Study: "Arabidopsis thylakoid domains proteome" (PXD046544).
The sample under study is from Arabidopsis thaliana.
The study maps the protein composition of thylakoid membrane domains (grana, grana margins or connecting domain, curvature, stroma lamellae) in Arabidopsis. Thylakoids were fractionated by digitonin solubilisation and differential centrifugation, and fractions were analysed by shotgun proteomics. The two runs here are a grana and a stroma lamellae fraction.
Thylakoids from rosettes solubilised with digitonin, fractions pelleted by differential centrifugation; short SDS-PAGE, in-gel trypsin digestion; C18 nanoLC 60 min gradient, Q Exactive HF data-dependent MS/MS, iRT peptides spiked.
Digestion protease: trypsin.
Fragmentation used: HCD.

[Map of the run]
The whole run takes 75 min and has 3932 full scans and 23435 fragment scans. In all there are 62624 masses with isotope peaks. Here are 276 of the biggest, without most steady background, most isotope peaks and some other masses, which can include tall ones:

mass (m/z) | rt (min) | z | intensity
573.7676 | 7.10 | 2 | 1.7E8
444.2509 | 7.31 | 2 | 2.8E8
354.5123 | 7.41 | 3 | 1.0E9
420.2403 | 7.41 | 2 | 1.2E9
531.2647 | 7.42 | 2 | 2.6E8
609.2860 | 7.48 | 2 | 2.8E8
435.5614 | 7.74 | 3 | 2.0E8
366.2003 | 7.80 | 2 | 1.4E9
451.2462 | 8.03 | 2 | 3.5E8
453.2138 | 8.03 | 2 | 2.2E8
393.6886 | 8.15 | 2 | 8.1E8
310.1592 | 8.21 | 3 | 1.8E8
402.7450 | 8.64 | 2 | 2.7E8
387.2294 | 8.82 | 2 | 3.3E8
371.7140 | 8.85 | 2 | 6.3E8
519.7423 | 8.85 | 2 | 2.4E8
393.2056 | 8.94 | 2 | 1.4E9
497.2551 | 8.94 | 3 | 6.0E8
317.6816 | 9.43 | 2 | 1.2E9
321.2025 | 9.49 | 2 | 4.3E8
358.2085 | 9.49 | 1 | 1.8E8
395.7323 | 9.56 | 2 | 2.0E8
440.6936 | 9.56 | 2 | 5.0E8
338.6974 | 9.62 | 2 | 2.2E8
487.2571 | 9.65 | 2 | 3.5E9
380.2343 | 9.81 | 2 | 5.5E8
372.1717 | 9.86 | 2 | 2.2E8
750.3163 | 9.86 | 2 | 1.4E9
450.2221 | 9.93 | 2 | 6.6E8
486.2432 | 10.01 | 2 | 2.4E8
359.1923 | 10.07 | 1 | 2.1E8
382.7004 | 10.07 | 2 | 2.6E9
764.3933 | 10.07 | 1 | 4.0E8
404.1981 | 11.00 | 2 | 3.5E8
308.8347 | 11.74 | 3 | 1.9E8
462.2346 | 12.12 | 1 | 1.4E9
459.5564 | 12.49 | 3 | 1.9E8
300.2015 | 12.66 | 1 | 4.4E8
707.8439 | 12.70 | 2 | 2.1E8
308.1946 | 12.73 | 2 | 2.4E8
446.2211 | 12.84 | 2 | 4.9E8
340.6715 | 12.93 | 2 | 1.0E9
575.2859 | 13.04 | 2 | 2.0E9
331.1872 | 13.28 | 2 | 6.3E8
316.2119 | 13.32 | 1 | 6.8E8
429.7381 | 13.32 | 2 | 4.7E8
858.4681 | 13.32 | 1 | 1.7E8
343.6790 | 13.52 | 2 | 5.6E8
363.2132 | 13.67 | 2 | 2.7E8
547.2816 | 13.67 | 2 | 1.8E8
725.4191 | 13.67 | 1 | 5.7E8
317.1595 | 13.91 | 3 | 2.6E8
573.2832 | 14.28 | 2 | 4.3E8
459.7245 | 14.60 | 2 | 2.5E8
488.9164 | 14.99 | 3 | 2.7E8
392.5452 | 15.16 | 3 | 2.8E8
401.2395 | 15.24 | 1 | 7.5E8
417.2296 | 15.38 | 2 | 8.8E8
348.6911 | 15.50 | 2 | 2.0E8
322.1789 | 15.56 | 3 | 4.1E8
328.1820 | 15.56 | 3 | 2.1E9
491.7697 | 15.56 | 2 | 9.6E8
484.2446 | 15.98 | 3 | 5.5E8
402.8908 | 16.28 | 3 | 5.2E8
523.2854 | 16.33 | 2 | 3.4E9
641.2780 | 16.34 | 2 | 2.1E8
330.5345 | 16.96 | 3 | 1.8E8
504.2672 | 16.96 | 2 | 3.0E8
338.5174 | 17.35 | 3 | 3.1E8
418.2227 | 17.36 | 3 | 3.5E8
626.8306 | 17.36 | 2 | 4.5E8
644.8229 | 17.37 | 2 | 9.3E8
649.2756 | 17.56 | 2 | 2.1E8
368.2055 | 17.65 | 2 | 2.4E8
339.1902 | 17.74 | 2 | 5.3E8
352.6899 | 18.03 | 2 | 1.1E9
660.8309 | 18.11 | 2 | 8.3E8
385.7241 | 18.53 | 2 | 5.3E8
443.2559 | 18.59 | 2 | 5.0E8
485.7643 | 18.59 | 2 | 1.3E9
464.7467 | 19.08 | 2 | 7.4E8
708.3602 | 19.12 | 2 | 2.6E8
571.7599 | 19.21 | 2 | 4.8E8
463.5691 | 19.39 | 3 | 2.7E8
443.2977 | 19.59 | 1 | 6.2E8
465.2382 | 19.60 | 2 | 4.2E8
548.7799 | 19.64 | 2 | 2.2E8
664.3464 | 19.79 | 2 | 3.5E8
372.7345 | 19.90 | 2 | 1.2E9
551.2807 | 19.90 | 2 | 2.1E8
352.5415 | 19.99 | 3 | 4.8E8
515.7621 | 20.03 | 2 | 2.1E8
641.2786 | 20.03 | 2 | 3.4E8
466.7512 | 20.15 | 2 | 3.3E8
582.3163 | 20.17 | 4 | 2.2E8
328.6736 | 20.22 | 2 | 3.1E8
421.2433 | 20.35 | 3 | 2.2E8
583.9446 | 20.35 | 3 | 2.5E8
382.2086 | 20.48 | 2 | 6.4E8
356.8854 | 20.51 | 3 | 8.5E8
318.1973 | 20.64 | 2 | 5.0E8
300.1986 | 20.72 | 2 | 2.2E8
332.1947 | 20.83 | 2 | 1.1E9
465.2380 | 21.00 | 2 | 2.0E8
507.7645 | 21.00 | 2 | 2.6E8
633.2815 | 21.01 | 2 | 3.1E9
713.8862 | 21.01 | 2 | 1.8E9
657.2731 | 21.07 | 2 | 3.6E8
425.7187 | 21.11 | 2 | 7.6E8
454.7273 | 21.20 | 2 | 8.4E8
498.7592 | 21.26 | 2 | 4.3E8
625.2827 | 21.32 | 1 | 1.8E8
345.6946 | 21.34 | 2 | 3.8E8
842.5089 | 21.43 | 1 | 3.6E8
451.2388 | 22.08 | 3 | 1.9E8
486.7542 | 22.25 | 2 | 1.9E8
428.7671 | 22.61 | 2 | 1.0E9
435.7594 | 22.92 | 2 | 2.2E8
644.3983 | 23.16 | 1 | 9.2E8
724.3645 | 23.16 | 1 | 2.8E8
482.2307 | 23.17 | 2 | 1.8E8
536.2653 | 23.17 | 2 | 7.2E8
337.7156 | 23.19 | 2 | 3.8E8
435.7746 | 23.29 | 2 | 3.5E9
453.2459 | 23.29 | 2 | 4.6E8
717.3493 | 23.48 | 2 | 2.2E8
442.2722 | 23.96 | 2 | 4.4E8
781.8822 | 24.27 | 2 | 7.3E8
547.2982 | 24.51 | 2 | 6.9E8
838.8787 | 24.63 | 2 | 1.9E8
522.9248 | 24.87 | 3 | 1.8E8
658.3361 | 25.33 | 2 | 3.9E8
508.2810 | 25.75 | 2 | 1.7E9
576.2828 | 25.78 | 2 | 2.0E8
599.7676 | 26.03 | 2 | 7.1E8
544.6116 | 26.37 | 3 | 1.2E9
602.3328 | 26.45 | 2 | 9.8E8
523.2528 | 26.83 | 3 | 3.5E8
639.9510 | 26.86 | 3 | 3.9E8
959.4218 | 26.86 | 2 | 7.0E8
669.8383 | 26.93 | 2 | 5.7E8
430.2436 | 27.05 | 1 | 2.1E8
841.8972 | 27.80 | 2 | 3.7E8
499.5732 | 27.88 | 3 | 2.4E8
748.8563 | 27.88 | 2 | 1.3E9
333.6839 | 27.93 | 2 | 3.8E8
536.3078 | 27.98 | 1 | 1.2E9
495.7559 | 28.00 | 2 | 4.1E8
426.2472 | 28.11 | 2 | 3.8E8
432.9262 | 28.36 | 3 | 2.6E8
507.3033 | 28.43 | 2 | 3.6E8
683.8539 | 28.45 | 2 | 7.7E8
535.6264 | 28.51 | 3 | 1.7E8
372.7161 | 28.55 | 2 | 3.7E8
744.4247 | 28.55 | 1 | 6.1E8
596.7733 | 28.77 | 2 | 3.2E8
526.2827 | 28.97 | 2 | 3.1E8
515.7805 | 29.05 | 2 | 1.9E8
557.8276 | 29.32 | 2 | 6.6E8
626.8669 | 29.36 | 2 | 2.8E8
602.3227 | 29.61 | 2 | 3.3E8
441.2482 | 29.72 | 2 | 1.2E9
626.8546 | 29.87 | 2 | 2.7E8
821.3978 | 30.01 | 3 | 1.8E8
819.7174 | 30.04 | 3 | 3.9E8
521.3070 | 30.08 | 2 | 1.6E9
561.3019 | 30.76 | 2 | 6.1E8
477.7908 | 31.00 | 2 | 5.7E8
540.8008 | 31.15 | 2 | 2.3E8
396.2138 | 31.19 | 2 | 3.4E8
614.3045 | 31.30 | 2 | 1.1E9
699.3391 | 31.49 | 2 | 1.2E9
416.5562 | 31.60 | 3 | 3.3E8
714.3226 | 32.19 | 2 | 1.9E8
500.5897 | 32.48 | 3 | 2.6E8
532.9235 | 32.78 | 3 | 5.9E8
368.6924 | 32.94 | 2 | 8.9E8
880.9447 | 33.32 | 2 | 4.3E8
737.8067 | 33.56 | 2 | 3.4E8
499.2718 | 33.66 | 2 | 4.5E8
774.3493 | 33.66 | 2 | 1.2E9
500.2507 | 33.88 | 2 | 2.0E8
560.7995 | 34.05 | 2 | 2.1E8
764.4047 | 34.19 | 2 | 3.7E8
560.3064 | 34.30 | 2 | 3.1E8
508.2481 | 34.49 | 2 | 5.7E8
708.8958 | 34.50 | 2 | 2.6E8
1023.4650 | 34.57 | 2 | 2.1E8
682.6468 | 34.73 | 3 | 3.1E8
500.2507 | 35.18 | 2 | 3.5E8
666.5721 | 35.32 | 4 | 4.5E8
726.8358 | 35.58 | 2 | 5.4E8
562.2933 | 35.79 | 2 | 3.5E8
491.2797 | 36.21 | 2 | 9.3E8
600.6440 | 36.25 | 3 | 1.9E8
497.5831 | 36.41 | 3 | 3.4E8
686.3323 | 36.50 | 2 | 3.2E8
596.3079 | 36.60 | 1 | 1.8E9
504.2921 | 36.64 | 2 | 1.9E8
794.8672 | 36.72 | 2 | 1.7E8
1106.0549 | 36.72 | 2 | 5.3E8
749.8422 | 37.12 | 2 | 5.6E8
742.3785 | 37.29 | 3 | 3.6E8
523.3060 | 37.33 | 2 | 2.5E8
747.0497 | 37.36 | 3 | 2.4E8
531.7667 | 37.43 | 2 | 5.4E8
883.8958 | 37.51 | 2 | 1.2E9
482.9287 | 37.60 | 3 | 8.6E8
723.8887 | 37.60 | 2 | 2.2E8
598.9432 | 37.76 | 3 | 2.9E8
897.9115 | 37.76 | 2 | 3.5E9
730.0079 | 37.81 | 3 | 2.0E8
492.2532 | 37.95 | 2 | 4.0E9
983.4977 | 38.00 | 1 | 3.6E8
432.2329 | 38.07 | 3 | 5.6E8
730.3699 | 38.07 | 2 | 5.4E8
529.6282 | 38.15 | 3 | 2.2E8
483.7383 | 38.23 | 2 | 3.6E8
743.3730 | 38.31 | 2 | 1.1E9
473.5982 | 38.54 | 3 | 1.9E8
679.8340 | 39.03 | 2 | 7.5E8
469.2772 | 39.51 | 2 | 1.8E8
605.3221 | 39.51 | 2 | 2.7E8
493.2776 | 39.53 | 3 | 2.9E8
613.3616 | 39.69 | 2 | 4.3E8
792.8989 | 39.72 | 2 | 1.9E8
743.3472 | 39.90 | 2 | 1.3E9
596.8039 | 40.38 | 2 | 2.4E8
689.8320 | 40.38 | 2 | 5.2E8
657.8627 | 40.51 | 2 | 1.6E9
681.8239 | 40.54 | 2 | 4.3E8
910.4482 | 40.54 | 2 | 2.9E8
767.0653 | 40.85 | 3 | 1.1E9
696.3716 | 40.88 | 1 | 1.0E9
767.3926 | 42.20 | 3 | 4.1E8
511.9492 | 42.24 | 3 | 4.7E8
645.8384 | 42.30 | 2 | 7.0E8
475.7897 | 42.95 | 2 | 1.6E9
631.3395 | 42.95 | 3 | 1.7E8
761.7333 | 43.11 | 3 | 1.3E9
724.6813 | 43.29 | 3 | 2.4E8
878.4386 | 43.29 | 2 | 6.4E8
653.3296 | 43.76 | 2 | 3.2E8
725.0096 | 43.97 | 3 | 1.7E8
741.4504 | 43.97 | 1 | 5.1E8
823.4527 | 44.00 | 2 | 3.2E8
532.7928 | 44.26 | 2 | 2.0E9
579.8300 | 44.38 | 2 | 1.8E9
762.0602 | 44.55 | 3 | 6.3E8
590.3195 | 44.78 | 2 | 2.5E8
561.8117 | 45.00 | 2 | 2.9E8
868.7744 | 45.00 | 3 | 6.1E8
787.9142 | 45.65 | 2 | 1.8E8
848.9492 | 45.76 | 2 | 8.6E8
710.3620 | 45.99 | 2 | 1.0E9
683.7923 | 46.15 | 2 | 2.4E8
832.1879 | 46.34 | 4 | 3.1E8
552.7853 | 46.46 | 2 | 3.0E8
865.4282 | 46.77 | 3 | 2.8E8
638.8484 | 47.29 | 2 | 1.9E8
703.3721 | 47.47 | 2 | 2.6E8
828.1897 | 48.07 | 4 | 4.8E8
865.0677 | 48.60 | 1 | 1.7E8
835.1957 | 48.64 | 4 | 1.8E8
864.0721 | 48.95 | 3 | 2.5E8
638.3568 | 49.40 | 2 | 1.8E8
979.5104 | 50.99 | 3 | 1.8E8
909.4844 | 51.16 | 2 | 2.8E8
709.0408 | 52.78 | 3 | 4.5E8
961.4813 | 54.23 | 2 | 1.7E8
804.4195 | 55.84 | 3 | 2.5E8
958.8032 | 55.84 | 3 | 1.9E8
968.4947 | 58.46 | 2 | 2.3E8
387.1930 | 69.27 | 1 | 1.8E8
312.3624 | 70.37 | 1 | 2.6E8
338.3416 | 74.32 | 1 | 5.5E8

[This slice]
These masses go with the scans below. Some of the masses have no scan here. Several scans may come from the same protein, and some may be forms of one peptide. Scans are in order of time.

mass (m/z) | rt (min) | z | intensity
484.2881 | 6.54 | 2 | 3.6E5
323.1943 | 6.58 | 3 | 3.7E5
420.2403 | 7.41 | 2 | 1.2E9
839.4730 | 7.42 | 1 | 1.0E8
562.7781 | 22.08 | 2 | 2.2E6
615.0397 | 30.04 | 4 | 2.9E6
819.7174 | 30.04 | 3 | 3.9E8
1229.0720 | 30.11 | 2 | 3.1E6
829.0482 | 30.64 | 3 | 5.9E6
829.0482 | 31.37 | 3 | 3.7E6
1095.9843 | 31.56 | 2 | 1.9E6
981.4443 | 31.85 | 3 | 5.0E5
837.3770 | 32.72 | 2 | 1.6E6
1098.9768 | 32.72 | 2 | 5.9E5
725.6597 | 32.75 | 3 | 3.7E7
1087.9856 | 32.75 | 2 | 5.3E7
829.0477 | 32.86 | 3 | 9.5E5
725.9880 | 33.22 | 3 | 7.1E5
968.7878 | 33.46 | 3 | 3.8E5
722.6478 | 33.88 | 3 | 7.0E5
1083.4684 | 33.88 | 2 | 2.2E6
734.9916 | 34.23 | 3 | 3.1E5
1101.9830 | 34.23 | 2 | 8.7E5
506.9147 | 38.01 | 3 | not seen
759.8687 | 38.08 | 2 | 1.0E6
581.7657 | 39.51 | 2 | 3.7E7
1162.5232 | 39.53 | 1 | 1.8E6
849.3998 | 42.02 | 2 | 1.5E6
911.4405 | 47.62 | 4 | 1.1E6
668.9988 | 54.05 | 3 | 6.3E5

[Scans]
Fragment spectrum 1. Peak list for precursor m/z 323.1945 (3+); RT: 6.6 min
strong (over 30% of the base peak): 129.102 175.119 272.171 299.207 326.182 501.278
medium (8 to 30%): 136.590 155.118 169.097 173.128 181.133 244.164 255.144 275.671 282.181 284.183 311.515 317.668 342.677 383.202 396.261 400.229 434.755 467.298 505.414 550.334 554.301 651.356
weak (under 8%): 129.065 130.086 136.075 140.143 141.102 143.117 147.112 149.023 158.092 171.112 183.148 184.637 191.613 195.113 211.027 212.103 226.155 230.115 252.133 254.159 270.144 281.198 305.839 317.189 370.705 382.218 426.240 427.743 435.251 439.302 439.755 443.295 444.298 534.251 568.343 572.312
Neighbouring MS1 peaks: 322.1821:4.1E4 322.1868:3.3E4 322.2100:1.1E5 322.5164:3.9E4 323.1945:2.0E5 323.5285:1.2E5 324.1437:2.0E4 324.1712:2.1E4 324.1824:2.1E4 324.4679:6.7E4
Peaks accounted for:
- y1, 175.119
- y2, 272.171
- y2^2, 136.590
- y3, 400.229
- y4, 501.278
- y5, 572.312
- y7^2, 370.705
- b3, 299.207
- b4, 396.261
- b5, 467.298
- b6, 568.343
- y1-17, 158.092
- y2-18, 254.159
- y2-17, 255.144
- y3-18, 382.218
- y3-17, 383.202
- y5-18, 554.301
- y6-18, 651.356
- y6-18^2, 326.182
- b3-18, 281.198
- b3-17, 282.181
- b3-18^2, 141.102
- b6-18, 550.334
- b6-18^2, 275.671
- a5, 439.302
- p-18^3, 317.189
- VA-28 internal, 143.117
- AP internal, 169.097
- VA internal, 171.112
- TQ-18 internal, 212.103
- TQ internal, 230.115
- PAT-18 internal, 252.133
- PAT internal, 270.144
Peptide: KVAPATQPR (confident, 99%)
Source protein: Photosystem I P700 chlorophyll a apoprotein A1 (psaA, P56766)

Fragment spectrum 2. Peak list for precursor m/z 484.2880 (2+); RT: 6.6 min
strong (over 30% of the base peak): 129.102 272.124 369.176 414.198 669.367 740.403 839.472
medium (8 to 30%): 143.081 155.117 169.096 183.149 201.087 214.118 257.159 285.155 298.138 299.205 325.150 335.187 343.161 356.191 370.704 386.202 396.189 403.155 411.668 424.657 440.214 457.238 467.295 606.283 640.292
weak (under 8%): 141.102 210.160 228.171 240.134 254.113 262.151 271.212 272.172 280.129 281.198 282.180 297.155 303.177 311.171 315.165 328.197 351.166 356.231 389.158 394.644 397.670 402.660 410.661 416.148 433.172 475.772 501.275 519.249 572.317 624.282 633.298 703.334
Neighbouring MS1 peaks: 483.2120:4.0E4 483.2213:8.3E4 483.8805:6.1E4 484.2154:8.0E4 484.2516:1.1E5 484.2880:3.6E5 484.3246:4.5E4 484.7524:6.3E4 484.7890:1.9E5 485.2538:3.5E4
Same neutral mass as scan 1, at another charge and at about the same time. Recurring here: that scan's b3, b5, y2, y4, y5 and y7^2.
Peaks accounted for:
- y2, 272.172
- y4, 501.275
- y5, 572.317
- y6, 669.367
- y6^2, 335.187
- y7, 740.403
- y7^2, 370.704
- y8, 839.472
- b2, 228.171
- b3, 299.205
- b5, 467.295
- b2-18, 210.160
- b3-18, 281.198
- b3-17, 282.180
- a3, 271.212
- p-17^2, 475.772
- APA internal, 240.134
Peptide: KVAPATQPR (confident, 99%)
Source protein: Photosystem I P700 chlorophyll a apoprotein A1 (psaA, P56766)

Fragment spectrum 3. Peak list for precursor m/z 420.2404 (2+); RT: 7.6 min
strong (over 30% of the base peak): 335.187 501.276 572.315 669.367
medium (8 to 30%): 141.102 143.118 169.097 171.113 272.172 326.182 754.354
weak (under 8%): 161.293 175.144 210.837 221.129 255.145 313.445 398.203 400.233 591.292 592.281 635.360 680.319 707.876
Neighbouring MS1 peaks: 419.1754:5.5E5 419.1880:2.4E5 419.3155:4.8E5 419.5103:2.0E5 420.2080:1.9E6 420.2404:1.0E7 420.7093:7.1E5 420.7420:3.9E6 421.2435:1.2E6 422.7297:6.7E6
Against scan 2, this peptide measures about 128.10 Da lighter. Recurring here: that scan's y2, y4, y5, y6 and y6^2. Shifted by that mass: scan 2's b3 to 171.113 (b2 here).
Peaks accounted for:
- y2, 272.172
- y3, 400.233
- y4, 501.276
- y5, 572.315
- y6, 669.367
- y6^2, 335.187
- b2, 171.113
- y2-17, 255.145
- y6-18^2, 326.182
- a2, 143.118
- AP-28 internal, 141.102
- AP internal, 169.097
- PATQ internal, 398.203
Peptide: VAPATQPR (confident, 99%)
Source protein: Photosystem I P700 chlorophyll a apoprotein A1 (psaA, P56766)

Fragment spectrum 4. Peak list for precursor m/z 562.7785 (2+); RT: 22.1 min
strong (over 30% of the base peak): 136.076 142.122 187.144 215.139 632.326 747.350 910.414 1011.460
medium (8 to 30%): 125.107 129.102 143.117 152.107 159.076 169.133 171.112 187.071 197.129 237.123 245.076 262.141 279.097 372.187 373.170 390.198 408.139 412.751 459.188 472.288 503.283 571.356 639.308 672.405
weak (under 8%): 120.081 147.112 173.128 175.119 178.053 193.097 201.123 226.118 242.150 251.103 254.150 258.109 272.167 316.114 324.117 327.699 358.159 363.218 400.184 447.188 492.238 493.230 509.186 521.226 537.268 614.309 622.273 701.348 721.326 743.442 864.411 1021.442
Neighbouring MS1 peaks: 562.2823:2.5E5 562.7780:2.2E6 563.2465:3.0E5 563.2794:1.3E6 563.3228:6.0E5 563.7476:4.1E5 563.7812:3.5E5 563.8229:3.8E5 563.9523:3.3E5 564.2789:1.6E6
Peaks accounted for:
- y1, 147.112
- y2, 262.141
- y3, 390.198
- y4, 503.283
- y5, 632.326
- y6, 747.350
- y7, 910.414
- y8, 1011.460
- b2, 215.139
- b4, 493.230
- b5, 622.273
- y1-18, 129.102
- y3-18, 372.187
- y3-17, 373.170
- y5-18, 614.309
- b2-18, 197.129
- a2, 187.144
- IQ internal, 242.150
- DE internal, 245.076
- YD-28 internal, 251.103
- YD internal, 279.097
- DEI internal, 358.159
- YDE internal, 408.139
- TYDE internal, 509.186
- YDEI internal, 521.226
- Imm-Y, 136.076
Peptide: LTYDEIQS(fo)K (probable, 90%)
Source protein: Oxygen-evolving enhancer protein 1-1, chloroplastic (PSBO1, P23321) (or a close relative)

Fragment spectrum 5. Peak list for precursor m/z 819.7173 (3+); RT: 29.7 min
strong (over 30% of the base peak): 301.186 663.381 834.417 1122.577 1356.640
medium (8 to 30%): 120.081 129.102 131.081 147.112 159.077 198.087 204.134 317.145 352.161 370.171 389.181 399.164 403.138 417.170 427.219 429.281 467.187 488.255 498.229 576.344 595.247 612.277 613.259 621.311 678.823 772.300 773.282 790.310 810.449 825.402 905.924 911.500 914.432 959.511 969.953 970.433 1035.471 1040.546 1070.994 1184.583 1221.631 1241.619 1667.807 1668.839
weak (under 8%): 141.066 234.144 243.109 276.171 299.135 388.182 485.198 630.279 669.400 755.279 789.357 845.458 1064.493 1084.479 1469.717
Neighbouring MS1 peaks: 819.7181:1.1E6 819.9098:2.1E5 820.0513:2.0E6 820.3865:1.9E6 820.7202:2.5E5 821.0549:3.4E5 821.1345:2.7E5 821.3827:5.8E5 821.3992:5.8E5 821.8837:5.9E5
Peaks accounted for:
- y1, 147.112
- y2, 204.134
- y3, 301.186
- y4, 429.281
- y5, 576.344
- y6, 663.381
- y7, 810.449
- y8, 911.500
- y9, 1040.546
- y11, 1184.583
- y12, 1241.619
- y12^2, 621.311
- y13, 1356.640
- y13^2, 678.823
- y14, 1469.717
- y16, 1667.807
- y16^2, 834.417
- y17^2, 914.432
- y19^2, 1035.471
- y20^2, 1070.994
- b2, 159.077
- b4, 317.145
- b5, 388.182
- b7, 630.279
- b8, 790.310
- y1-18, 129.102
- y16-18^2, 825.402
- y17-17^2, 905.924
- y18-17^2, 969.953
- b2-18, 141.066
- b3-18, 198.087
- b4-18, 299.135
- b5-18, 370.171
- b6-17, 485.198
- b7-18, 612.277
- b7-17, 613.259
- b8-18, 772.300
- b8-17, 773.282
- b11-17, 1084.479
- a2, 131.081
- NQ internal, 243.109
- FK internal, 276.171
- NQC(cam) internal, 403.138
- PTID internal, 427.219
- Imm-F, 120.081
Peptide: GTGTANQC(cam)PTIDGGSETFSFKPGK (confident, 99%)
Source protein: Oxygen-evolving enhancer protein 1-1, chloroplastic (PSBO1, P23321)

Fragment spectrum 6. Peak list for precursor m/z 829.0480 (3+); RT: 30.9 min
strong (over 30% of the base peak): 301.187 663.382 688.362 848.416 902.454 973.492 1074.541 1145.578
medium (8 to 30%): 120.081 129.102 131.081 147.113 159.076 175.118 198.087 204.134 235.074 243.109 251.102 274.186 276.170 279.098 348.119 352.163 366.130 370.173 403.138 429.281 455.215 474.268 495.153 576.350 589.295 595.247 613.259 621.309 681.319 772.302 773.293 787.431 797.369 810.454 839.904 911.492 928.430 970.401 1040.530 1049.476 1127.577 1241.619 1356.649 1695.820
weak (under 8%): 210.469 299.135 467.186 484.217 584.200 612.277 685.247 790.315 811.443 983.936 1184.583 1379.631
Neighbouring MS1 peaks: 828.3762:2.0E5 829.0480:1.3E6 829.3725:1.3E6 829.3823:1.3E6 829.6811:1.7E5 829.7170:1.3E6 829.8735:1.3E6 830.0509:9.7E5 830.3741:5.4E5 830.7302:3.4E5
Against scan 5, the neutral mass is about 27.99 Da heavier. Shared peaks include that scan's y6, y7, y8, y9, y11, y12, y12^2 and y13. Shifted by that mass, divided by the ion's charge: that scan's y16 to 1695.820, y16^2 to 848.416, y17^2 to 928.430, y19^2 to 1049.476.
Peaks accounted for:
- y1, 147.113
- y2, 204.134
- y3, 301.187
- y4, 429.281
- y5, 576.350
- y6, 663.382
- y7, 810.454
- y8, 911.492
- y9, 1040.530
- y10, 1127.577
- y11, 1184.583
- y12, 1241.619
- y12^2, 621.309
- y13, 1356.649
- y16, 1695.820
- y16^2, 848.416
- y17^2, 928.430
- y19^2, 1049.476
- b2, 159.076
- b8, 790.315
- y1-18, 129.102
- y16-17^2, 839.904
- y18-17^2, 983.936
- b3-18, 198.087
- b4-18, 299.135
- b5-18, 370.173
- b6-18, 484.217
- b7-18, 612.277
- b7-17, 613.259
- b8-18, 772.302
- b8-17, 773.293
- a2, 131.081
- NQ internal, 243.109
- FK internal, 276.170
- NQC(cam) internal, 403.138
- PT(fo)ID internal, 455.215
- Imm-F, 120.081
Peptide: GTGTANQC(cam)PT(fo)IDGGSETFSFKPGK (likely, 80%)
Source protein: Oxygen-evolving enhancer protein 1-1, chloroplastic (PSBO1, P23321), if the peptide is right

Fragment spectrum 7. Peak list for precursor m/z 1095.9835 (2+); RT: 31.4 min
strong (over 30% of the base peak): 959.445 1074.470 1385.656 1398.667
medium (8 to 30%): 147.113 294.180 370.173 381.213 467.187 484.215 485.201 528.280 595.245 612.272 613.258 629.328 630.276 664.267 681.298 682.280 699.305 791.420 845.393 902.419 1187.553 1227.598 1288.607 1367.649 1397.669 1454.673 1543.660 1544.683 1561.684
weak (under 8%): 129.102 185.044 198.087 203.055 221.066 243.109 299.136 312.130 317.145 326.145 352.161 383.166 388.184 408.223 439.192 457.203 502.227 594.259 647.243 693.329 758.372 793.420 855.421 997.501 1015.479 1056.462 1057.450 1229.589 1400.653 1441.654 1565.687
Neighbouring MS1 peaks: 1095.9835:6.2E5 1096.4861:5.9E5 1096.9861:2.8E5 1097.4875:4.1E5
Relative to scan 5, this peptide measures about 266.18 Da lighter. The peaks in common include scan 5's b4, b5, b7 and y1.
Peaks accounted for:
- y1, 147.113
- y2, 294.180
- y3, 381.213
- y4, 528.280
- y5, 629.328
- y6, 758.372
- y7, 845.393
- y8, 902.419
- y9, 959.445
- y10, 1074.470
- y11, 1187.553
- y12, 1288.607
- y14, 1561.684
- b4, 317.145
- b5, 388.184
- b6, 502.227
- b7, 630.276
- y1-18, 129.102
- y10-18, 1056.462
- y10-17, 1057.450
- y14-18, 1543.660
- b3-18, 198.087
- b4-18, 299.136
- b5-18, 370.173
- b6-18, 484.215
- b6-17, 485.201
- b7-18, 612.272
- b7-17, 613.258
- NQ internal, 243.109
Peptide: GTGTANQC(cam)P(ox)TIDGGSETFSFK (likely, 75%)
Source protein: Oxygen-evolving enhancer protein 1-1, chloroplastic (PSBO1, P23321) (or a close relative), if the peptide is right

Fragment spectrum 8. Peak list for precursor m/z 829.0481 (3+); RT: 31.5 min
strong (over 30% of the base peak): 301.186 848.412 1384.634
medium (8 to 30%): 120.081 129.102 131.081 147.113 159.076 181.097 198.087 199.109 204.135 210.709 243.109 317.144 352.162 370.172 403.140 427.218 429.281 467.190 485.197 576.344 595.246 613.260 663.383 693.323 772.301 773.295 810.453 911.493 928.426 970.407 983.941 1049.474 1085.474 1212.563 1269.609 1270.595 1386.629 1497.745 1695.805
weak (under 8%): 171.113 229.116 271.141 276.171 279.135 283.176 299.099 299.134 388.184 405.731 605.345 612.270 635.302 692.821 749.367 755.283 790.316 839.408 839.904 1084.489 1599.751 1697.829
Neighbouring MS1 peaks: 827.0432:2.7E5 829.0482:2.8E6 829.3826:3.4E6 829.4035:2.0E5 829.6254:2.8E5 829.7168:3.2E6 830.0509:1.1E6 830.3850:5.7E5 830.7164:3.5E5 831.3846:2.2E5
Compared with scan 5, this peptide measures about 27.99 Da heavier. Shared peaks include that scan's y1, y2, y3, y4, y5, y6, y7 and y8. Moved by the same mass, divided by the ion's charge: scan 5's y12 to 1269.609, y12^2 to 635.302, y13 to 1384.634, y13^2 to 692.821, y16 to 1695.805.
Peaks accounted for:
- y1, 147.113
- y2, 204.135
- y3, 301.186
- y4, 429.281
- y5, 576.344
- y6, 663.383
- y7, 810.453
- y7^2, 405.731
- y8, 911.493
- y12, 1269.609
- y12^2, 635.302
- y13, 1384.634
- y13^2, 692.821
- y14, 1497.745
- y14^2, 749.367
- y16, 1695.805
- y16^2, 848.412
- y17^2, 928.426
- y19^2, 1049.474
- b2, 159.076
- b4, 317.144
- b5, 388.184
- b8, 790.316
- y1-18, 129.102
- y3-18, 283.176
- y16-18^2, 839.408
- y16-17^2, 839.904
- y18-17^2, 983.941
- b3-18, 198.087
- b4-18, 299.134
- b5-18, 370.172
- b6-17, 485.197
- b7-18, 612.270
- b7-17, 613.260
- b8-18, 772.301
- b8-17, 773.295
- b10-18, 970.407
- b11-17, 1084.489
- a2, 131.081
- PT-28 internal, 171.113
- PT-18 internal, 181.097
- PT internal, 199.109
- ID internal, 229.116
- NQ internal, 243.109
- FK internal, 276.171
- NQC(cam) internal, 403.140
- PTID internal, 427.218
- Imm-F, 120.081
- y13^2 iso1, 693.323
Peptide: GTGTANQC(cam)PTIDGGS(fo)ETFSFKPGK (probable, 85%)
Source protein: Oxygen-evolving enhancer protein 1-1, chloroplastic (PSBO1, P23321)

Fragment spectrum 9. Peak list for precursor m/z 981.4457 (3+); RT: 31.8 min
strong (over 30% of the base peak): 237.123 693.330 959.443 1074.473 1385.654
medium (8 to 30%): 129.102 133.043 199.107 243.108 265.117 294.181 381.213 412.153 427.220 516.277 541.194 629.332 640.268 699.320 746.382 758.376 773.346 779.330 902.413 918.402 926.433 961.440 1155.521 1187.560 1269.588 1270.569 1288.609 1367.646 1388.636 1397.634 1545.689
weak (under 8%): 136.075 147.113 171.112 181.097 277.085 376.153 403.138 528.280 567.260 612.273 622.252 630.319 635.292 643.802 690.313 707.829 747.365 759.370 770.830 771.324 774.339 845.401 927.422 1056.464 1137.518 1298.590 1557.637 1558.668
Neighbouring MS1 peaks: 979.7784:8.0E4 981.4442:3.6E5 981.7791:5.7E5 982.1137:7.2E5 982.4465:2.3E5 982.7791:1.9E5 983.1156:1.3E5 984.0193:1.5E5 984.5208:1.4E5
Peaks accounted for:
- y1, 147.113
- y2, 294.181
- y3, 381.213
- y4, 528.280
- y5, 629.332
- y6, 758.376
- y7, 845.401
- y8, 902.413
- y9, 959.443
- y10, 1074.473
- y11, 1187.560
- y12, 1288.609
- y13, 1385.654
- y13^2, 693.330
- y14, 1545.689
- y14^2, 773.346
- b2, 265.117
- b3, 412.153
- b4, 541.194
- b5, 640.268
- b8, 926.433
- b11, 1155.521
- b12, 1269.588
- b12^2, 635.292
- b13, 1397.634
- b13^2, 699.320
- b14^2, 779.330
- y1-18, 129.102
- y10-18, 1056.464
- y13-18, 1367.646
- b5-18, 622.252
- b11-18, 1137.518
- b13-18^2, 690.313
- b14-17^2, 770.830
- a2, 237.123
- a5, 612.273
- PT-28 internal, 171.112
- PT-18 internal, 181.097
- PT internal, 199.107
- NQ internal, 243.108
- M(ox)E internal, 277.085
- M(ox)EV internal, 376.153
- NQC(cam) internal, 403.138
- PTID internal, 427.220
- Imm-C(cam), 133.043
- Imm-Y, 136.075
Peptide: TYM(ox)EVKGTGTANQC(cam)PTIDGGSETFSFK (confident, 99%)
Source protein: Oxygen-evolving enhancer protein 1-1, chloroplastic (PSBO1, P23321) (or a close relative)

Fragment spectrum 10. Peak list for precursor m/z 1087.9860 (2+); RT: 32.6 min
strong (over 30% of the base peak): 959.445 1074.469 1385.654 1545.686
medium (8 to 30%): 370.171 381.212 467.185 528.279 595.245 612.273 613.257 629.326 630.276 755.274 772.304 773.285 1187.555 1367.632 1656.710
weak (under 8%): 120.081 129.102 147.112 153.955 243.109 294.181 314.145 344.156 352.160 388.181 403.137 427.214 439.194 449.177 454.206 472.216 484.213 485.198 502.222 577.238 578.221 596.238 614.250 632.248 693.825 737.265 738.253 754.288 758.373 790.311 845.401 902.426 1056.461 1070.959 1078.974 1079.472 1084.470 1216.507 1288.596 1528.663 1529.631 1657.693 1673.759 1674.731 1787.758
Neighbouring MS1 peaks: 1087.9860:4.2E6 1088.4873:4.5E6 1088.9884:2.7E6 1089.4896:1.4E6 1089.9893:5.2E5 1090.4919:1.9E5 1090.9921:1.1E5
Compared with scan 5, the neutral mass is about 282.17 Da lighter. Recurring here: scan 5's b5, b7, b8 and y1. Shifted by that mass: scan 5's y6 to 381.212 (y3 here), y7 to 528.279 (y4 here), y8 to 629.326 (y5 here), y9 to 758.373 (y6 here), y11 to 902.426 (y8 here).
Peaks accounted for:
- y1, 147.112
- y2, 294.181
- y3, 381.212
- y4, 528.279
- y5, 629.326
- y6, 758.373
- y7, 845.401
- y8, 902.426
- y9, 959.445
- y10, 1074.469
- y11, 1187.555
- y12, 1288.596
- y13, 1385.654
- y14, 1545.686
- y15, 1673.759
- b5, 388.181
- b6, 502.222
- b7, 630.276
- b8, 790.311
- b12, 1216.507
- y1-18, 129.102
- y10-18, 1056.461
- y13-18, 1367.632
- y15-17, 1656.710
- b5-18, 370.171
- b6-18, 484.213
- b6-17, 485.198
- b7-18, 612.273
- b7-17, 613.257
- b8-18, 772.304
- b8-17, 773.285
- b11-17, 1084.470
- p-18^2, 1078.974
- p-17^2, 1079.472
- NQ internal, 243.109
- ANQ internal, 314.145
- GTAN internal, 344.156
- NQC(cam) internal, 403.137
- PTID internal, 427.214
- Imm-F, 120.081
Peptide: GTGTANQC(cam)PTIDGGSETFSFK (confident, 99%)
Source protein: Oxygen-evolving enhancer protein 1-1, chloroplastic (PSBO1, P23321) (or a close relative)

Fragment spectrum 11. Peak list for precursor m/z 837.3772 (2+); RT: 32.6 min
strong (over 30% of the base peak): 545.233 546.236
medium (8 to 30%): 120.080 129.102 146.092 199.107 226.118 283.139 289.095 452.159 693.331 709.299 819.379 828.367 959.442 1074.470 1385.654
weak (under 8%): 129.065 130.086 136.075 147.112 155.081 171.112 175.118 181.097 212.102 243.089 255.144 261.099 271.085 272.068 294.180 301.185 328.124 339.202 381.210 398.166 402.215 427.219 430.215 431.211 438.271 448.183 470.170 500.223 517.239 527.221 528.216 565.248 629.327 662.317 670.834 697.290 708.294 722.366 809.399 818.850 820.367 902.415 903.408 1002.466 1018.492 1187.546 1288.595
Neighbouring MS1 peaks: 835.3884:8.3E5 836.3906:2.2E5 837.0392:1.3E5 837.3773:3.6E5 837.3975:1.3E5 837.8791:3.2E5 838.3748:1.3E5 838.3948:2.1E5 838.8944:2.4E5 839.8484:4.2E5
Compared with scan 10, the neutral mass is about 501.22 Da lighter. Shared peaks include scan 10's y3, y5, y8, y9, y10, y11, y12 and y13. Moved by the same mass: that scan's b8 to 289.095 (b2 here).
Peaks accounted for:
- y1, 147.112
- y2, 294.180
- y3, 381.210
- y5, 629.327
- y8, 902.415
- y9, 959.442
- y10, 1074.470
- y11, 1187.546
- y12, 1288.595
- y13, 1385.654
- y13^2, 693.331
- b2, 289.095
- y1-18, 129.102
- y1-17, 130.086
- b2-18, 271.085
- b2-17, 272.068
- b4-17, 470.170
- b6-18, 697.290
- a2, 261.099
- p-18^2, 828.367
- PTID internal, 427.219
- Imm-F, 120.080
Peptide: QC(cam)PTIDGGSETFSFK (confident, 99%)
Source protein: Oxygen-evolving enhancer protein 1-1, chloroplastic (PSBO1, P23321) (or a close relative)

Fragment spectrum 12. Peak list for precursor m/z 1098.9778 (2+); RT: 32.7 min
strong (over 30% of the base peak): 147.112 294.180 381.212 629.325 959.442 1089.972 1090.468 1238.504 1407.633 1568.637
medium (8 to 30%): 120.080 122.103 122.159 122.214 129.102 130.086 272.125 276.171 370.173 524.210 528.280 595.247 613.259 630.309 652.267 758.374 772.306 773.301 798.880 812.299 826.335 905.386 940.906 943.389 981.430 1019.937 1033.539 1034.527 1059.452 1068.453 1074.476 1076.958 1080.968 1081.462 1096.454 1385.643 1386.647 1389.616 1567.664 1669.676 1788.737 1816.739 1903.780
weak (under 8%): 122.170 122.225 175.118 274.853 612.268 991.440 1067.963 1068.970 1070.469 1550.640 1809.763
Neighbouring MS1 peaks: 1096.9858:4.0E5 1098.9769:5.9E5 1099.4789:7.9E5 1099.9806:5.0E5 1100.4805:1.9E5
Peaks accounted for: none made
Peptide: none found

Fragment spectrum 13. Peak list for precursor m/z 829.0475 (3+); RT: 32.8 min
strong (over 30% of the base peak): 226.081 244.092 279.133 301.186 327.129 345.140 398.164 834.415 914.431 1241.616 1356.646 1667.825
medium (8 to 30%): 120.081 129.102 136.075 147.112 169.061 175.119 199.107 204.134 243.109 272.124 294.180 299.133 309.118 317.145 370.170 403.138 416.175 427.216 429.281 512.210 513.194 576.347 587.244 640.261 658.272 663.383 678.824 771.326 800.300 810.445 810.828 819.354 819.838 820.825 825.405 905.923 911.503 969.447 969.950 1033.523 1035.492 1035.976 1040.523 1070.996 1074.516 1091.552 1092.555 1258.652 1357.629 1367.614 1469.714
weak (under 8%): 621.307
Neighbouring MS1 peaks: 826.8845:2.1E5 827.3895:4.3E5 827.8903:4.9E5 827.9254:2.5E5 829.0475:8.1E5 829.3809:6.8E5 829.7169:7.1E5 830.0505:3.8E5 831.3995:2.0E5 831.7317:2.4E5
The same precursor as scan 8. A modification may sit on another residue here, which would move the fragments between the two sites. Shared peaks include scan 8's y1, y2, y3, y4, y5, y6, y7 and y8.
Peaks accounted for:
- y1, 147.112
- y2, 204.134
- y3, 301.186
- y4, 429.281
- y5, 576.347
- y6, 663.383
- y7, 810.445
- y8, 911.503
- y9, 1040.523
- y12, 1241.616
- y12^2, 621.307
- y13, 1356.646
- y13^2, 678.824
- y14, 1469.714
- y16, 1667.825
- y16^2, 834.415
- y17^2, 914.431
- y19^2, 1035.492
- y20^2, 1070.996
- b3, 244.092
- b4, 345.140
- b5, 416.175
- b7, 658.272
- y1-18, 129.102
- y16-18^2, 825.405
- y17-17^2, 905.923
- y18-18^2, 969.447
- y18-17^2, 969.950
- b2-18, 169.061
- b3-18, 226.081
- b4-18, 327.129
- b5-18, 398.164
- b6-18, 512.210
- b6-17, 513.194
- b7-18, 640.261
- b8-18, 800.300
- a4, 317.145
- PT internal, 199.107
- NQ internal, 243.109
- NQC(cam) internal, 403.138
- PTID internal, 427.216
- Imm-F, 120.081
Peptide: (fo)-GTGTANQC(cam)PTIDGGSETFSFKPGK (probable, 85%)
Source protein: Oxygen-evolving enhancer protein 1-1, chloroplastic (PSBO1, P23321)

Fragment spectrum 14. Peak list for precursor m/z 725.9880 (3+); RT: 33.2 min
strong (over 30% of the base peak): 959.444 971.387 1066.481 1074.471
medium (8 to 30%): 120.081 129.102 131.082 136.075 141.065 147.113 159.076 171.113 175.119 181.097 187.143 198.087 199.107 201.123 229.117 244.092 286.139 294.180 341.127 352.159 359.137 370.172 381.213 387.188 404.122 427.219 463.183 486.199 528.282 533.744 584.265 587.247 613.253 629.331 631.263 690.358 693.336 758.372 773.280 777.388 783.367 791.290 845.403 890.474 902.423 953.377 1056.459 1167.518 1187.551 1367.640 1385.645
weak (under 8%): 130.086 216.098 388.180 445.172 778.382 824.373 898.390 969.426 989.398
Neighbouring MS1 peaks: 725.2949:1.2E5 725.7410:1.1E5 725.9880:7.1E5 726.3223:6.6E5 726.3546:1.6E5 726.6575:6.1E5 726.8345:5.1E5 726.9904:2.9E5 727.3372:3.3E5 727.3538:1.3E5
Against scan 10, the neutral mass is about 0.98 Da heavier. The peaks in common include scan 10's y5, y6, y7, y8, y9, y10, y11 and y13. Moved by the same mass: scan 10's b7 to 631.263, b8 to 791.290.
Peaks accounted for:
- y1, 147.113
- y2, 294.180
- y3, 381.213
- y4, 528.282
- y5, 629.331
- y6, 758.372
- y7, 845.403
- y8, 902.423
- y9, 959.444
- y10, 1074.471
- y11, 1187.551
- y13, 1385.645
- y13^2, 693.336
- b2, 159.076
- b3, 216.098
- b5, 388.180
- b7, 631.263
- b8, 791.290
- b10, 989.398
- y1-18, 129.102
- y1-17, 130.086
- y10-18, 1056.459
- y13-18, 1367.640
- b2-18, 141.065
- b3-18, 198.087
- b5-18, 370.172
- b7-18, 613.253
- b8-18, 773.280
- b10-18, 971.387
- a2, 131.082
- PT-28 internal, 171.113
- PT-18 internal, 181.097
- PT internal, 199.107
- ID-28 internal, 201.123
- ID internal, 229.117
- N(deam)Q internal, 244.092
- IDG internal, 286.139
- C(cam)PT-18 internal, 341.127
- C(cam)PT internal, 359.137
- TIDG internal, 387.188
- N(deam)QC(cam) internal, 404.122
- PTID internal, 427.219
- Imm-F, 120.081
Peptide: GTGTAN(deam)QC(cam)PTIDGGSETFSFK (probable, 85%); else GTGTANQ(deam)C(cam)PTIDGGSETFSFK (unlikely, 15%)
Source protein: Oxygen-evolving enhancer protein 1-1, chloroplastic (PSBO1, P23321) (or a close relative)

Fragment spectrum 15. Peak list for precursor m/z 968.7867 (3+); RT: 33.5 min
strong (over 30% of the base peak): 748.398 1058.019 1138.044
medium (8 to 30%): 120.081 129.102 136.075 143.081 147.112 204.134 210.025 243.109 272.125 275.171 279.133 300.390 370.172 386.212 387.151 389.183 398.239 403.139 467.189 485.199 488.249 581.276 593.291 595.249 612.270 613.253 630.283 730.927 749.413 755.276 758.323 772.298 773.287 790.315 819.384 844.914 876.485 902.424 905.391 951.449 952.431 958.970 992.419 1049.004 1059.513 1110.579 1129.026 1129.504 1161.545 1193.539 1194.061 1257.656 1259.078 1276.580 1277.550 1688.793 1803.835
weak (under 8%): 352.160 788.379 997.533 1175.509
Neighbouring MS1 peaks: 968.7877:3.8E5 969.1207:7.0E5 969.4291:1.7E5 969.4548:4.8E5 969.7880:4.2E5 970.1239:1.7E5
Peaks accounted for:
- y1, 147.112
- y2, 204.134
- y3, 275.171
- y7, 748.398
- y8, 876.485
- y10, 1110.579
- y11, 1257.656
- y16^2, 844.914
- y17, 1803.835
- y17^2, 902.424
- y18^2, 958.970
- y20^2, 1058.019
- y21^2, 1138.044
- y23^2, 1259.078
- b7, 630.283
- b8, 790.315
- y1-18, 129.102
- y20-18^2, 1049.004
- y21-18^2, 1129.026
- y21-17^2, 1129.504
- y22-17^2, 1193.539
- b5-18, 370.172
- b6-17, 485.199
- b7-18, 612.270
- b7-17, 613.253
- b8-18, 772.298
- b8-17, 773.287
- NQ internal, 243.109
- NQC(cam) internal, 403.139
- Imm-F, 120.081
- Imm-Y, 136.075
Peptide: GTGTANQC(cam)PTIDGGSETFSFKPGK(fo)YAGK (unlikely, 30%)
Source protein: Oxygen-evolving enhancer protein 1-1, chloroplastic (PSBO1, P23321), if the peptide is right

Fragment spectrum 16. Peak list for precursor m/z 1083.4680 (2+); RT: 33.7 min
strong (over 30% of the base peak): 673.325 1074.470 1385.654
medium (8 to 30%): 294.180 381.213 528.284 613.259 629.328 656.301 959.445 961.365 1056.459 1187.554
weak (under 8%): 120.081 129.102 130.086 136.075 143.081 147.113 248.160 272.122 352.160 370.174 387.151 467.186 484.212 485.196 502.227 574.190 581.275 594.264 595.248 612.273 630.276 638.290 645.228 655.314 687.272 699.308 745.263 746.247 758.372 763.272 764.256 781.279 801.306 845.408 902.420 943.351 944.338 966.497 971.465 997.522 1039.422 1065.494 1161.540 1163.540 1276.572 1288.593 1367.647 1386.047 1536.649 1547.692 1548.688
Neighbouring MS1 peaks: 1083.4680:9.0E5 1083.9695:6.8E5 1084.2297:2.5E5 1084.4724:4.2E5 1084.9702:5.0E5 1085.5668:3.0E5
Against scan 10, this peptide measures about 9.04 Da lighter. The peaks in common include scan 10's y6, y7, y8, y9, y10, y11, y12 and y13. Moved by the same mass: scan 10's b8 to 781.279, y14 to 1536.649.
Peaks accounted for:
- y1, 147.113
- y2, 294.180
- y3, 381.213
- y4, 528.284
- y5, 629.328
- y6, 758.372
- y7, 845.408
- y8, 902.420
- y9, 959.445
- y10, 1074.470
- y11, 1187.554
- y12, 1288.593
- y13, 1385.654
- y14, 1536.649
- b6, 502.227
- b7, 630.276
- b8, 781.279
- y1-18, 129.102
- y1-17, 130.086
- y10-18, 1056.459
- y13-18, 1367.647
- b5-18, 370.174
- b6-18, 484.212
- b6-17, 485.196
- b7-18, 612.273
- b7-17, 613.259
- b8-18, 763.272
- b8-17, 764.256
- b10-18, 961.365
- Imm-F, 120.081
Peptide: GTGTANQC(triox)PTIDGGSETFSFK (probable, 90%)
Source protein: Oxygen-evolving enhancer protein 1-1, chloroplastic (PSBO1, P23321) (or a close relative)

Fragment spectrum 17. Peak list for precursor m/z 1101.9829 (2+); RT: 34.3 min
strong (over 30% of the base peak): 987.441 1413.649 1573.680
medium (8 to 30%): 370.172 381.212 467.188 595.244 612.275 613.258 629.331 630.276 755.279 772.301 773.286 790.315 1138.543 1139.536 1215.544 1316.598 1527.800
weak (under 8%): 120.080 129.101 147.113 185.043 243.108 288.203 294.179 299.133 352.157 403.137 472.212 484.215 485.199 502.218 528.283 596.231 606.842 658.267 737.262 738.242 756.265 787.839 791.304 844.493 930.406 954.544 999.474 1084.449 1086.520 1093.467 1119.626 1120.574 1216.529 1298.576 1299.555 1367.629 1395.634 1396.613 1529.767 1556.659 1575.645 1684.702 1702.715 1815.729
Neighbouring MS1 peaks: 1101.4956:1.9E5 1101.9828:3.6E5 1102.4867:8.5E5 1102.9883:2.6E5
Compared with scan 10, the neutral mass is about 27.99 Da heavier. Recurring here: scan 10's b7, b8, b12, y1, y2, y3, y4 and y5. Shifted by that mass: that scan's y8 to 930.406, y9 to 987.441, y11 to 1215.544, y12 to 1316.598, y13 to 1413.649.
Peaks accounted for:
- y1, 147.113
- y2, 294.179
- y3, 381.212
- y4, 528.283
- y5, 629.331
- y8, 930.406
- y9, 987.441
- y11, 1215.544
- y12, 1316.598
- y13, 1413.649
- y14, 1573.680
- b6, 502.218
- b7, 630.276
- b8, 790.315
- b12, 1216.529
- y1-18, 129.101
- y10-18, 1084.449
- y12-18, 1298.576
- y12-17, 1299.555
- y13-18, 1395.634
- y13-17, 1396.613
- y15-17, 1684.702
- b4-18, 299.133
- b5-18, 370.172
- b6-18, 484.215
- b6-17, 485.199
- b7-18, 612.275
- b7-17, 613.258
- b8-18, 772.301
- b8-17, 773.286
- b16-18, 1556.659
- p-17^2, 1093.467
- NQ internal, 243.108
- NQC(cam) internal, 403.137
- Imm-F, 120.080
Peptide: GTGTANQC(cam)PTIDGGS(fo)ETFSFK (probable, 85%)
Source protein: Oxygen-evolving enhancer protein 1-1, chloroplastic (PSBO1, P23321) (or a close relative)

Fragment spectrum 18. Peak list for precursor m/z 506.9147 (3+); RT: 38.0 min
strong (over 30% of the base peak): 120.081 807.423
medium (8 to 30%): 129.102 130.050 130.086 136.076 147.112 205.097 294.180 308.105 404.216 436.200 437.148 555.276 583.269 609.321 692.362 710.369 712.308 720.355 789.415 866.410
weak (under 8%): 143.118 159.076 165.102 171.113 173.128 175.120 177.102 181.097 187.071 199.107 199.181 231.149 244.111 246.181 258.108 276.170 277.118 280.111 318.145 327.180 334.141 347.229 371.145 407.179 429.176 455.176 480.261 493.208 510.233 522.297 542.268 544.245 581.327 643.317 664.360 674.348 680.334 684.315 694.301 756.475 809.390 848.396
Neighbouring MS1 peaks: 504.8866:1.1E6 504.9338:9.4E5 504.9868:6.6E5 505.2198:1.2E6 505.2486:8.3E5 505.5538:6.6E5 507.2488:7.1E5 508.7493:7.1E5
Peaks accounted for:
- y1, 147.112
- y2, 246.181
- y3, 347.229
- y5, 609.321
- y6, 710.369
- y7, 807.423
- y7^2, 404.216
- y9^2, 542.268
- b2, 276.170
- b3, 436.200
- b4, 583.269
- b5, 712.308
- y1-18, 129.102
- y1-17, 130.086
- y6-18, 692.362
- y7-18, 789.415
- b5-18, 694.301
- a4, 555.276
- a5, 684.315
- PT-28 internal, 171.113
- PT-18 internal, 181.097
- PT internal, 199.107
- FE internal, 277.118
- FC(cam)-28 internal, 280.111
- FC(cam) internal, 308.105
- C(cam)FE internal, 437.148
- FC(cam)F internal, 455.176
- Imm-F, 120.081
Peptide: KFC(cam)FEPTS(fo)FTVK (possible, 60%); else KFC(cam)FEPT(fo)SFTVK (unlikely, 10%); else KFC(cam)FEPTSFT(fo)VK (unlikely, 10%)
Source protein: Oxygen-evolving enhancer protein 1-1, chloroplastic (PSBO1, P23321) (or a close relative), if the peptide is right

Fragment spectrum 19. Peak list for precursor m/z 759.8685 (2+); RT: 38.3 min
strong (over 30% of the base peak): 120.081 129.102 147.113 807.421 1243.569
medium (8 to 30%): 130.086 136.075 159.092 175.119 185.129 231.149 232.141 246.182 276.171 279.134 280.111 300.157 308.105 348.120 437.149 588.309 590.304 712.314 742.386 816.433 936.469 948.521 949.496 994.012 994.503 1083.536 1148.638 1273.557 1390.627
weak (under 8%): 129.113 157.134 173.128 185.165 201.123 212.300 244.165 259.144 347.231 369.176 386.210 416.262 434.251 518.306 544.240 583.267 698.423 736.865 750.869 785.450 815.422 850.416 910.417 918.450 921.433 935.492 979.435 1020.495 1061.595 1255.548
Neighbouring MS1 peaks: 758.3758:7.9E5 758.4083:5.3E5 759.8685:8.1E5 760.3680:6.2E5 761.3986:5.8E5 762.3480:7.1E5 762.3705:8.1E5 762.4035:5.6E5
Peaks accounted for:
- y1, 147.113
- y2, 246.182
- y3, 347.231
- y7, 807.421
- y8, 936.469
- y9, 1083.536
- y10, 1243.569
- y11, 1390.627
- b2, 276.171
- b4, 583.267
- b5, 712.314
- b7, 910.417
- b10, 1273.557
- y1-18, 129.102
- y1-17, 130.086
- y8-18, 918.450
- b2-17, 259.144
- b10-18, 1255.548
- p-18^2, 750.869
- TV-28 internal, 173.128
- TV internal, 201.123
- FC(cam)-28 internal, 280.111
- FC(cam) internal, 308.105
- C(cam)FE internal, 437.149
- Imm-F, 120.081
Peptide: KFC(cam)FEPTS(fo)FTVK (likely, 65%); else KFC(cam)FEPTSFT(fo)VK (unlikely, 10%)
Source protein: Oxygen-evolving enhancer protein 1-1, chloroplastic (PSBO1, P23321) (or a close relative), if the peptide is right

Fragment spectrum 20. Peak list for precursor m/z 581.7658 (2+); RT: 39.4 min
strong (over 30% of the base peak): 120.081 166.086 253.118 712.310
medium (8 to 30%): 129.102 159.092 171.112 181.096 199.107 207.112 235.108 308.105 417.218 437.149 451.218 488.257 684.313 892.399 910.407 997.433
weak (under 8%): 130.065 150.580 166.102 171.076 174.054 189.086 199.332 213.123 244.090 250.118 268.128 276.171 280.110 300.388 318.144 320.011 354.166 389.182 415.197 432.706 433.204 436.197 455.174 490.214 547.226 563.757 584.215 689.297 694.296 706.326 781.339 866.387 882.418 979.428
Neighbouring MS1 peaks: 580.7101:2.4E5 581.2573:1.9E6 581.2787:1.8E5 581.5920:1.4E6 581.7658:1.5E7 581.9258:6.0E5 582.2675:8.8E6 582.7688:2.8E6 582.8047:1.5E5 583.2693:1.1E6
Peaks accounted for:
- y1, 166.086
- y2, 253.118
- y3, 354.166
- y4, 451.218
- b2, 276.171
- b3, 436.197
- b5, 712.310
- b7, 910.407
- y2-18, 235.108
- y4-18, 433.204
- b5-18, 694.296
- b7-18, 892.399
- b8-18, 979.428
- a5, 684.313
- a7, 882.418
- TS-18 internal, 171.076
- PT-28 internal, 171.112
- PT-18 internal, 181.096
- TS internal, 189.086
- PT internal, 199.107
- FC(cam)-28 internal, 280.110
- FC(cam) internal, 308.105
- C(cam)FE internal, 437.149
- FC(cam)F internal, 455.174
- FC(cam)FE internal, 584.215
- Imm-F, 120.081
Peptide: KFC(cam)FEPTSF (confident, 99%)
Source protein: Oxygen-evolving enhancer protein 1-1, chloroplastic (PSBO1, P23321) (or a close relative)

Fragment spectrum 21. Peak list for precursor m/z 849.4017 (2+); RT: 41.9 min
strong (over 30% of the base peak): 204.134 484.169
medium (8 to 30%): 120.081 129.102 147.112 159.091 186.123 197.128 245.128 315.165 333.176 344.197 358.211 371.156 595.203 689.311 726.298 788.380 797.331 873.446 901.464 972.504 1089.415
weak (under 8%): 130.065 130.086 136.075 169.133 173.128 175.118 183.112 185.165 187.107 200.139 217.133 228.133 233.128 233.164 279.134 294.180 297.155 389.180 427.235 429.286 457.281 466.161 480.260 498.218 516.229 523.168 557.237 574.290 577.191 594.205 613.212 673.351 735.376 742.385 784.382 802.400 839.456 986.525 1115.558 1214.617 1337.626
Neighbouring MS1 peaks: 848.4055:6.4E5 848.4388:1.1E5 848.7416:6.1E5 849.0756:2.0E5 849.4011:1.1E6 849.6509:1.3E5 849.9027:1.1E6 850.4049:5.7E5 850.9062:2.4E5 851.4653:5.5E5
Peaks accounted for:
- y1, 147.112
- y2, 204.134
- y3, 333.176
- y4, 484.169
- y5, 613.212
- y6, 726.298
- y7, 797.331
- b2, 197.128
- b3, 344.197
- b4, 457.281
- b6, 673.351
- b7, 788.380
- b8, 901.464
- b9, 972.504
- b11, 1214.617
- y1-18, 129.102
- y1-17, 130.086
- y2-18, 186.123
- y2-17, 187.107
- y3-18, 315.165
- y4-18, 466.161
- y5-18, 595.203
- a2, 169.133
- a4, 429.286
- PF-28 internal, 217.133
- PF internal, 245.128
- PFI internal, 358.211
- LEC(triox)E internal, 523.168
- PFISED internal, 689.311
- Imm-F, 120.081
Peptide: VPFISEDIALEC(triox)EGK (probable, 90%)
Source protein: Photosystem I reaction center subunit N, chloroplastic (PSAN, P49107)

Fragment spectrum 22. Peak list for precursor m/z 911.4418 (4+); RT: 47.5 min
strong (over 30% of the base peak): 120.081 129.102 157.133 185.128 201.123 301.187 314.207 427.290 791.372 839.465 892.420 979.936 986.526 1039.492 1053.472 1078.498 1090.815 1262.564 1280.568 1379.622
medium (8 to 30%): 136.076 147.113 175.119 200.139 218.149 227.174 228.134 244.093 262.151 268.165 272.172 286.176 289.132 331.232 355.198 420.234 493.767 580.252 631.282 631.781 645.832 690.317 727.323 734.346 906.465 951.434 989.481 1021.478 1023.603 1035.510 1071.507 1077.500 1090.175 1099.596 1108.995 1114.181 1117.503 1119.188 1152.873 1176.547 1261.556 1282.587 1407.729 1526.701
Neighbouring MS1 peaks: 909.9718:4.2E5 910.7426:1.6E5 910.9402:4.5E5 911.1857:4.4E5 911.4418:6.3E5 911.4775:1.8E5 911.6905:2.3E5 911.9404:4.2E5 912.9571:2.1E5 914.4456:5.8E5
Peaks accounted for:
- y1, 147.113
- y2, 218.149
- y3, 331.232
- y6, 734.346
- y7, 791.372
- y8, 892.420
- y9, 1039.492
- y11, 1282.587
- y12, 1379.622
- y12^2, 690.317
- y13, 1526.701
- y16^2, 951.434
- y17^2, 979.936
- y18^2, 1053.472
- y19^2, 1117.503
- y29^3, 1090.175
- y30^3, 1119.188
- y31^3, 1152.873
- y32^3, 1176.547
- b2, 185.128
- b3, 286.176
- b14, 1407.729
- y1-18, 129.102
- y2-18, 200.139
- y2-17, 201.123
- y3-17, 314.207
- y9-18, 1021.478
- y19-17^2, 1108.995
- b3-18, 268.165
- b4-18, 355.198
- b13-18^2, 645.832
- a2, 157.133
- VQ internal, 228.134
- EN internal, 244.093
- C(cam)K internal, 289.132
- Imm-F, 120.081
Peptide: LATSGANFARAFTVQFGSC(cam)KFPENFTGC(cam)QDLAK picked at isotope +2 (confident, 99%)
Source protein: Photosystem I reaction center subunit N, chloroplastic (PSAN, P49107)

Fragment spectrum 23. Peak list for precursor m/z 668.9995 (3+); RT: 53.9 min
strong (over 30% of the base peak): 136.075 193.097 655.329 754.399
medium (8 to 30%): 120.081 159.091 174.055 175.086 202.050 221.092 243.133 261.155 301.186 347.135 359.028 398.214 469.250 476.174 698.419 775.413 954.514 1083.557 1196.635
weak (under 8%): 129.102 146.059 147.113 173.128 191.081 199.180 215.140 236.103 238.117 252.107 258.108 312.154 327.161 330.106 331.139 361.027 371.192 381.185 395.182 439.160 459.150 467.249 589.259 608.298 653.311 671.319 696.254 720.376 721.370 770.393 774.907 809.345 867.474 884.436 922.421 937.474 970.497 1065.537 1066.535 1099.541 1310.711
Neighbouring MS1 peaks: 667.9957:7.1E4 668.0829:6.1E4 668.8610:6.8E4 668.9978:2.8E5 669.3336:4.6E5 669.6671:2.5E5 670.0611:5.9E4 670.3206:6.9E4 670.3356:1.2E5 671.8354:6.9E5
Peaks accounted for:
- y1, 147.113
- y2, 261.155
- y3, 398.214
- y4, 469.250
- y5, 655.329
- y6, 754.399
- y7, 867.474
- y8, 954.514
- y9, 1083.557
- y10, 1196.635
- b2, 221.092
- b3, 439.160
- b5, 696.254
- b6, 809.345
- b7, 922.421
- y1-18, 129.102
- y3-17, 381.185
- y9-18, 1065.537
- y9-17, 1066.535
- y13-18^2, 774.907
- y14-17^2, 884.436
- a2, 193.097
- EL-28 internal, 215.140
- EL internal, 243.133
- HN internal, 252.107
- QE internal, 258.108
- W(diox)Q internal, 347.135
- QEL internal, 371.192
- WAH internal, 395.182
- W(diox)QE internal, 476.174
- W(diox)QEL internal, 589.259
- Imm-Y, 136.075
- Imm-W, 159.091
- y13-18^2 iso1, 775.413
Peptide: GYW(diox)QELIESIVWAHNK (probable, 90%)
Source protein: Photosystem I P700 chlorophyll a apoprotein A1 (psaA, P56766)

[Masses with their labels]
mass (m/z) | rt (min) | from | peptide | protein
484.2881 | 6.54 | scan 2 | KVAPATQPR | psaA
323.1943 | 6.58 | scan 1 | KVAPATQPR | psaA
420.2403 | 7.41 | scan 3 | VAPATQPR | psaA
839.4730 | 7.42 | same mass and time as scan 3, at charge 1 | VAPATQPR | psaA
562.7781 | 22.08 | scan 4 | LTYDEIQS(fo)K | PSBO1 (or a close relative)
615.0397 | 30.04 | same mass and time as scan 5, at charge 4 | GTGTANQC(cam)PTIDGGSETFSFKPGK | PSBO1
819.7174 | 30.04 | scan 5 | GTGTANQC(cam)PTIDGGSETFSFKPGK | PSBO1
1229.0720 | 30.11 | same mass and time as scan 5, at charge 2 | GTGTANQC(cam)PTIDGGSETFSFKPGK | PSBO1
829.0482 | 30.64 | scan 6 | GTGTANQC(cam)PT(fo)IDGGSETFSFKPGK (uncertain) | PSBO1, if the peptide is right
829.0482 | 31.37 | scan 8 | GTGTANQC(cam)PTIDGGS(fo)ETFSFKPGK | PSBO1
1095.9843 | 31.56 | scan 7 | GTGTANQC(cam)P(ox)TIDGGSETFSFK (uncertain) | PSBO1 (or a close relative), if the peptide is right
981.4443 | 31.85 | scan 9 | TYM(ox)EVKGTGTANQC(cam)PTIDGGSETFSFK | PSBO1 (or a close relative)
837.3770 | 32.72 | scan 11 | QC(cam)PTIDGGSETFSFK | PSBO1 (or a close relative)
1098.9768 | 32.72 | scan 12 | unlabelled | -
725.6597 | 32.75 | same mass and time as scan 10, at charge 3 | GTGTANQC(cam)PTIDGGSETFSFK | PSBO1 (or a close relative)
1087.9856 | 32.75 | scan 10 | GTGTANQC(cam)PTIDGGSETFSFK | PSBO1 (or a close relative)
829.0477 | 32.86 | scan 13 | (fo)-GTGTANQC(cam)PTIDGGSETFSFKPGK | PSBO1
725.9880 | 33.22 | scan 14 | GTGTAN(deam)QC(cam)PTIDGGSETFSFK (site uncertain) | PSBO1 (or a close relative)
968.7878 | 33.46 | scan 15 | GTGTANQC(cam)PTIDGGSETFSFKPGK(fo)YAGK (only a guess) | PSBO1, if the peptide is right
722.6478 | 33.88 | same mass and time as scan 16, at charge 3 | GTGTANQC(triox)PTIDGGSETFSFK | PSBO1 (or a close relative)
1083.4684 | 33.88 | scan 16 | GTGTANQC(triox)PTIDGGSETFSFK | PSBO1 (or a close relative)
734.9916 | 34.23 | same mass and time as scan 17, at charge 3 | GTGTANQC(cam)PTIDGGS(fo)ETFSFK | PSBO1 (or a close relative)
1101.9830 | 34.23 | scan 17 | GTGTANQC(cam)PTIDGGS(fo)ETFSFK | PSBO1 (or a close relative)
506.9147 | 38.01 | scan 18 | KFC(cam)FEPTS(fo)FTVK (uncertain) | PSBO1 (or a close relative), if the peptide is right
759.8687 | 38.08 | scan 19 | KFC(cam)FEPTS(fo)FTVK (uncertain) | PSBO1 (or a close relative), if the peptide is right
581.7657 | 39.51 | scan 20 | KFC(cam)FEPTSF | PSBO1 (or a close relative)
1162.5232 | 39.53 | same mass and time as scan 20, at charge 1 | KFC(cam)FEPTSF | PSBO1 (or a close relative)
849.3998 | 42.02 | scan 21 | VPFISEDIALEC(triox)EGK | PSAN
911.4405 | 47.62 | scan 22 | LATSGANFARAFTVQFGSC(cam)KFPENFTGC(cam)QDLAK picked at isotope +2 | PSAN
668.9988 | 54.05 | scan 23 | GYW(diox)QELIESIVWAHNK | psaA

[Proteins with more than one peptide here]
- Scans 1, 2, 3 and 23: 3 peptides of Photosystem I P700 chlorophyll a apoprotein A1 (psaA, P56766). These scans cover residues 690-705 and 707-715 of its 750 residues.
- Scans 4, 5, 8, 9, 10, 11, 13, 14, 16, 17 and 20: 6 peptides of Oxygen-evolving enhancer protein 1-1, chloroplastic (PSBO1, P23321). These scans cover residues 92-130 and 135-143 of its 332 residues. 5 of the peptides could also come from a close relative. Scans 6, 7, 15, 18 and 19 may belong here too.
- Scans 21 and 22: 2 peptides of Photosystem I reaction center subunit N, chloroplastic (PSAN, P49107). These scans cover residues 108-140 and 144-158 of its 171 residues.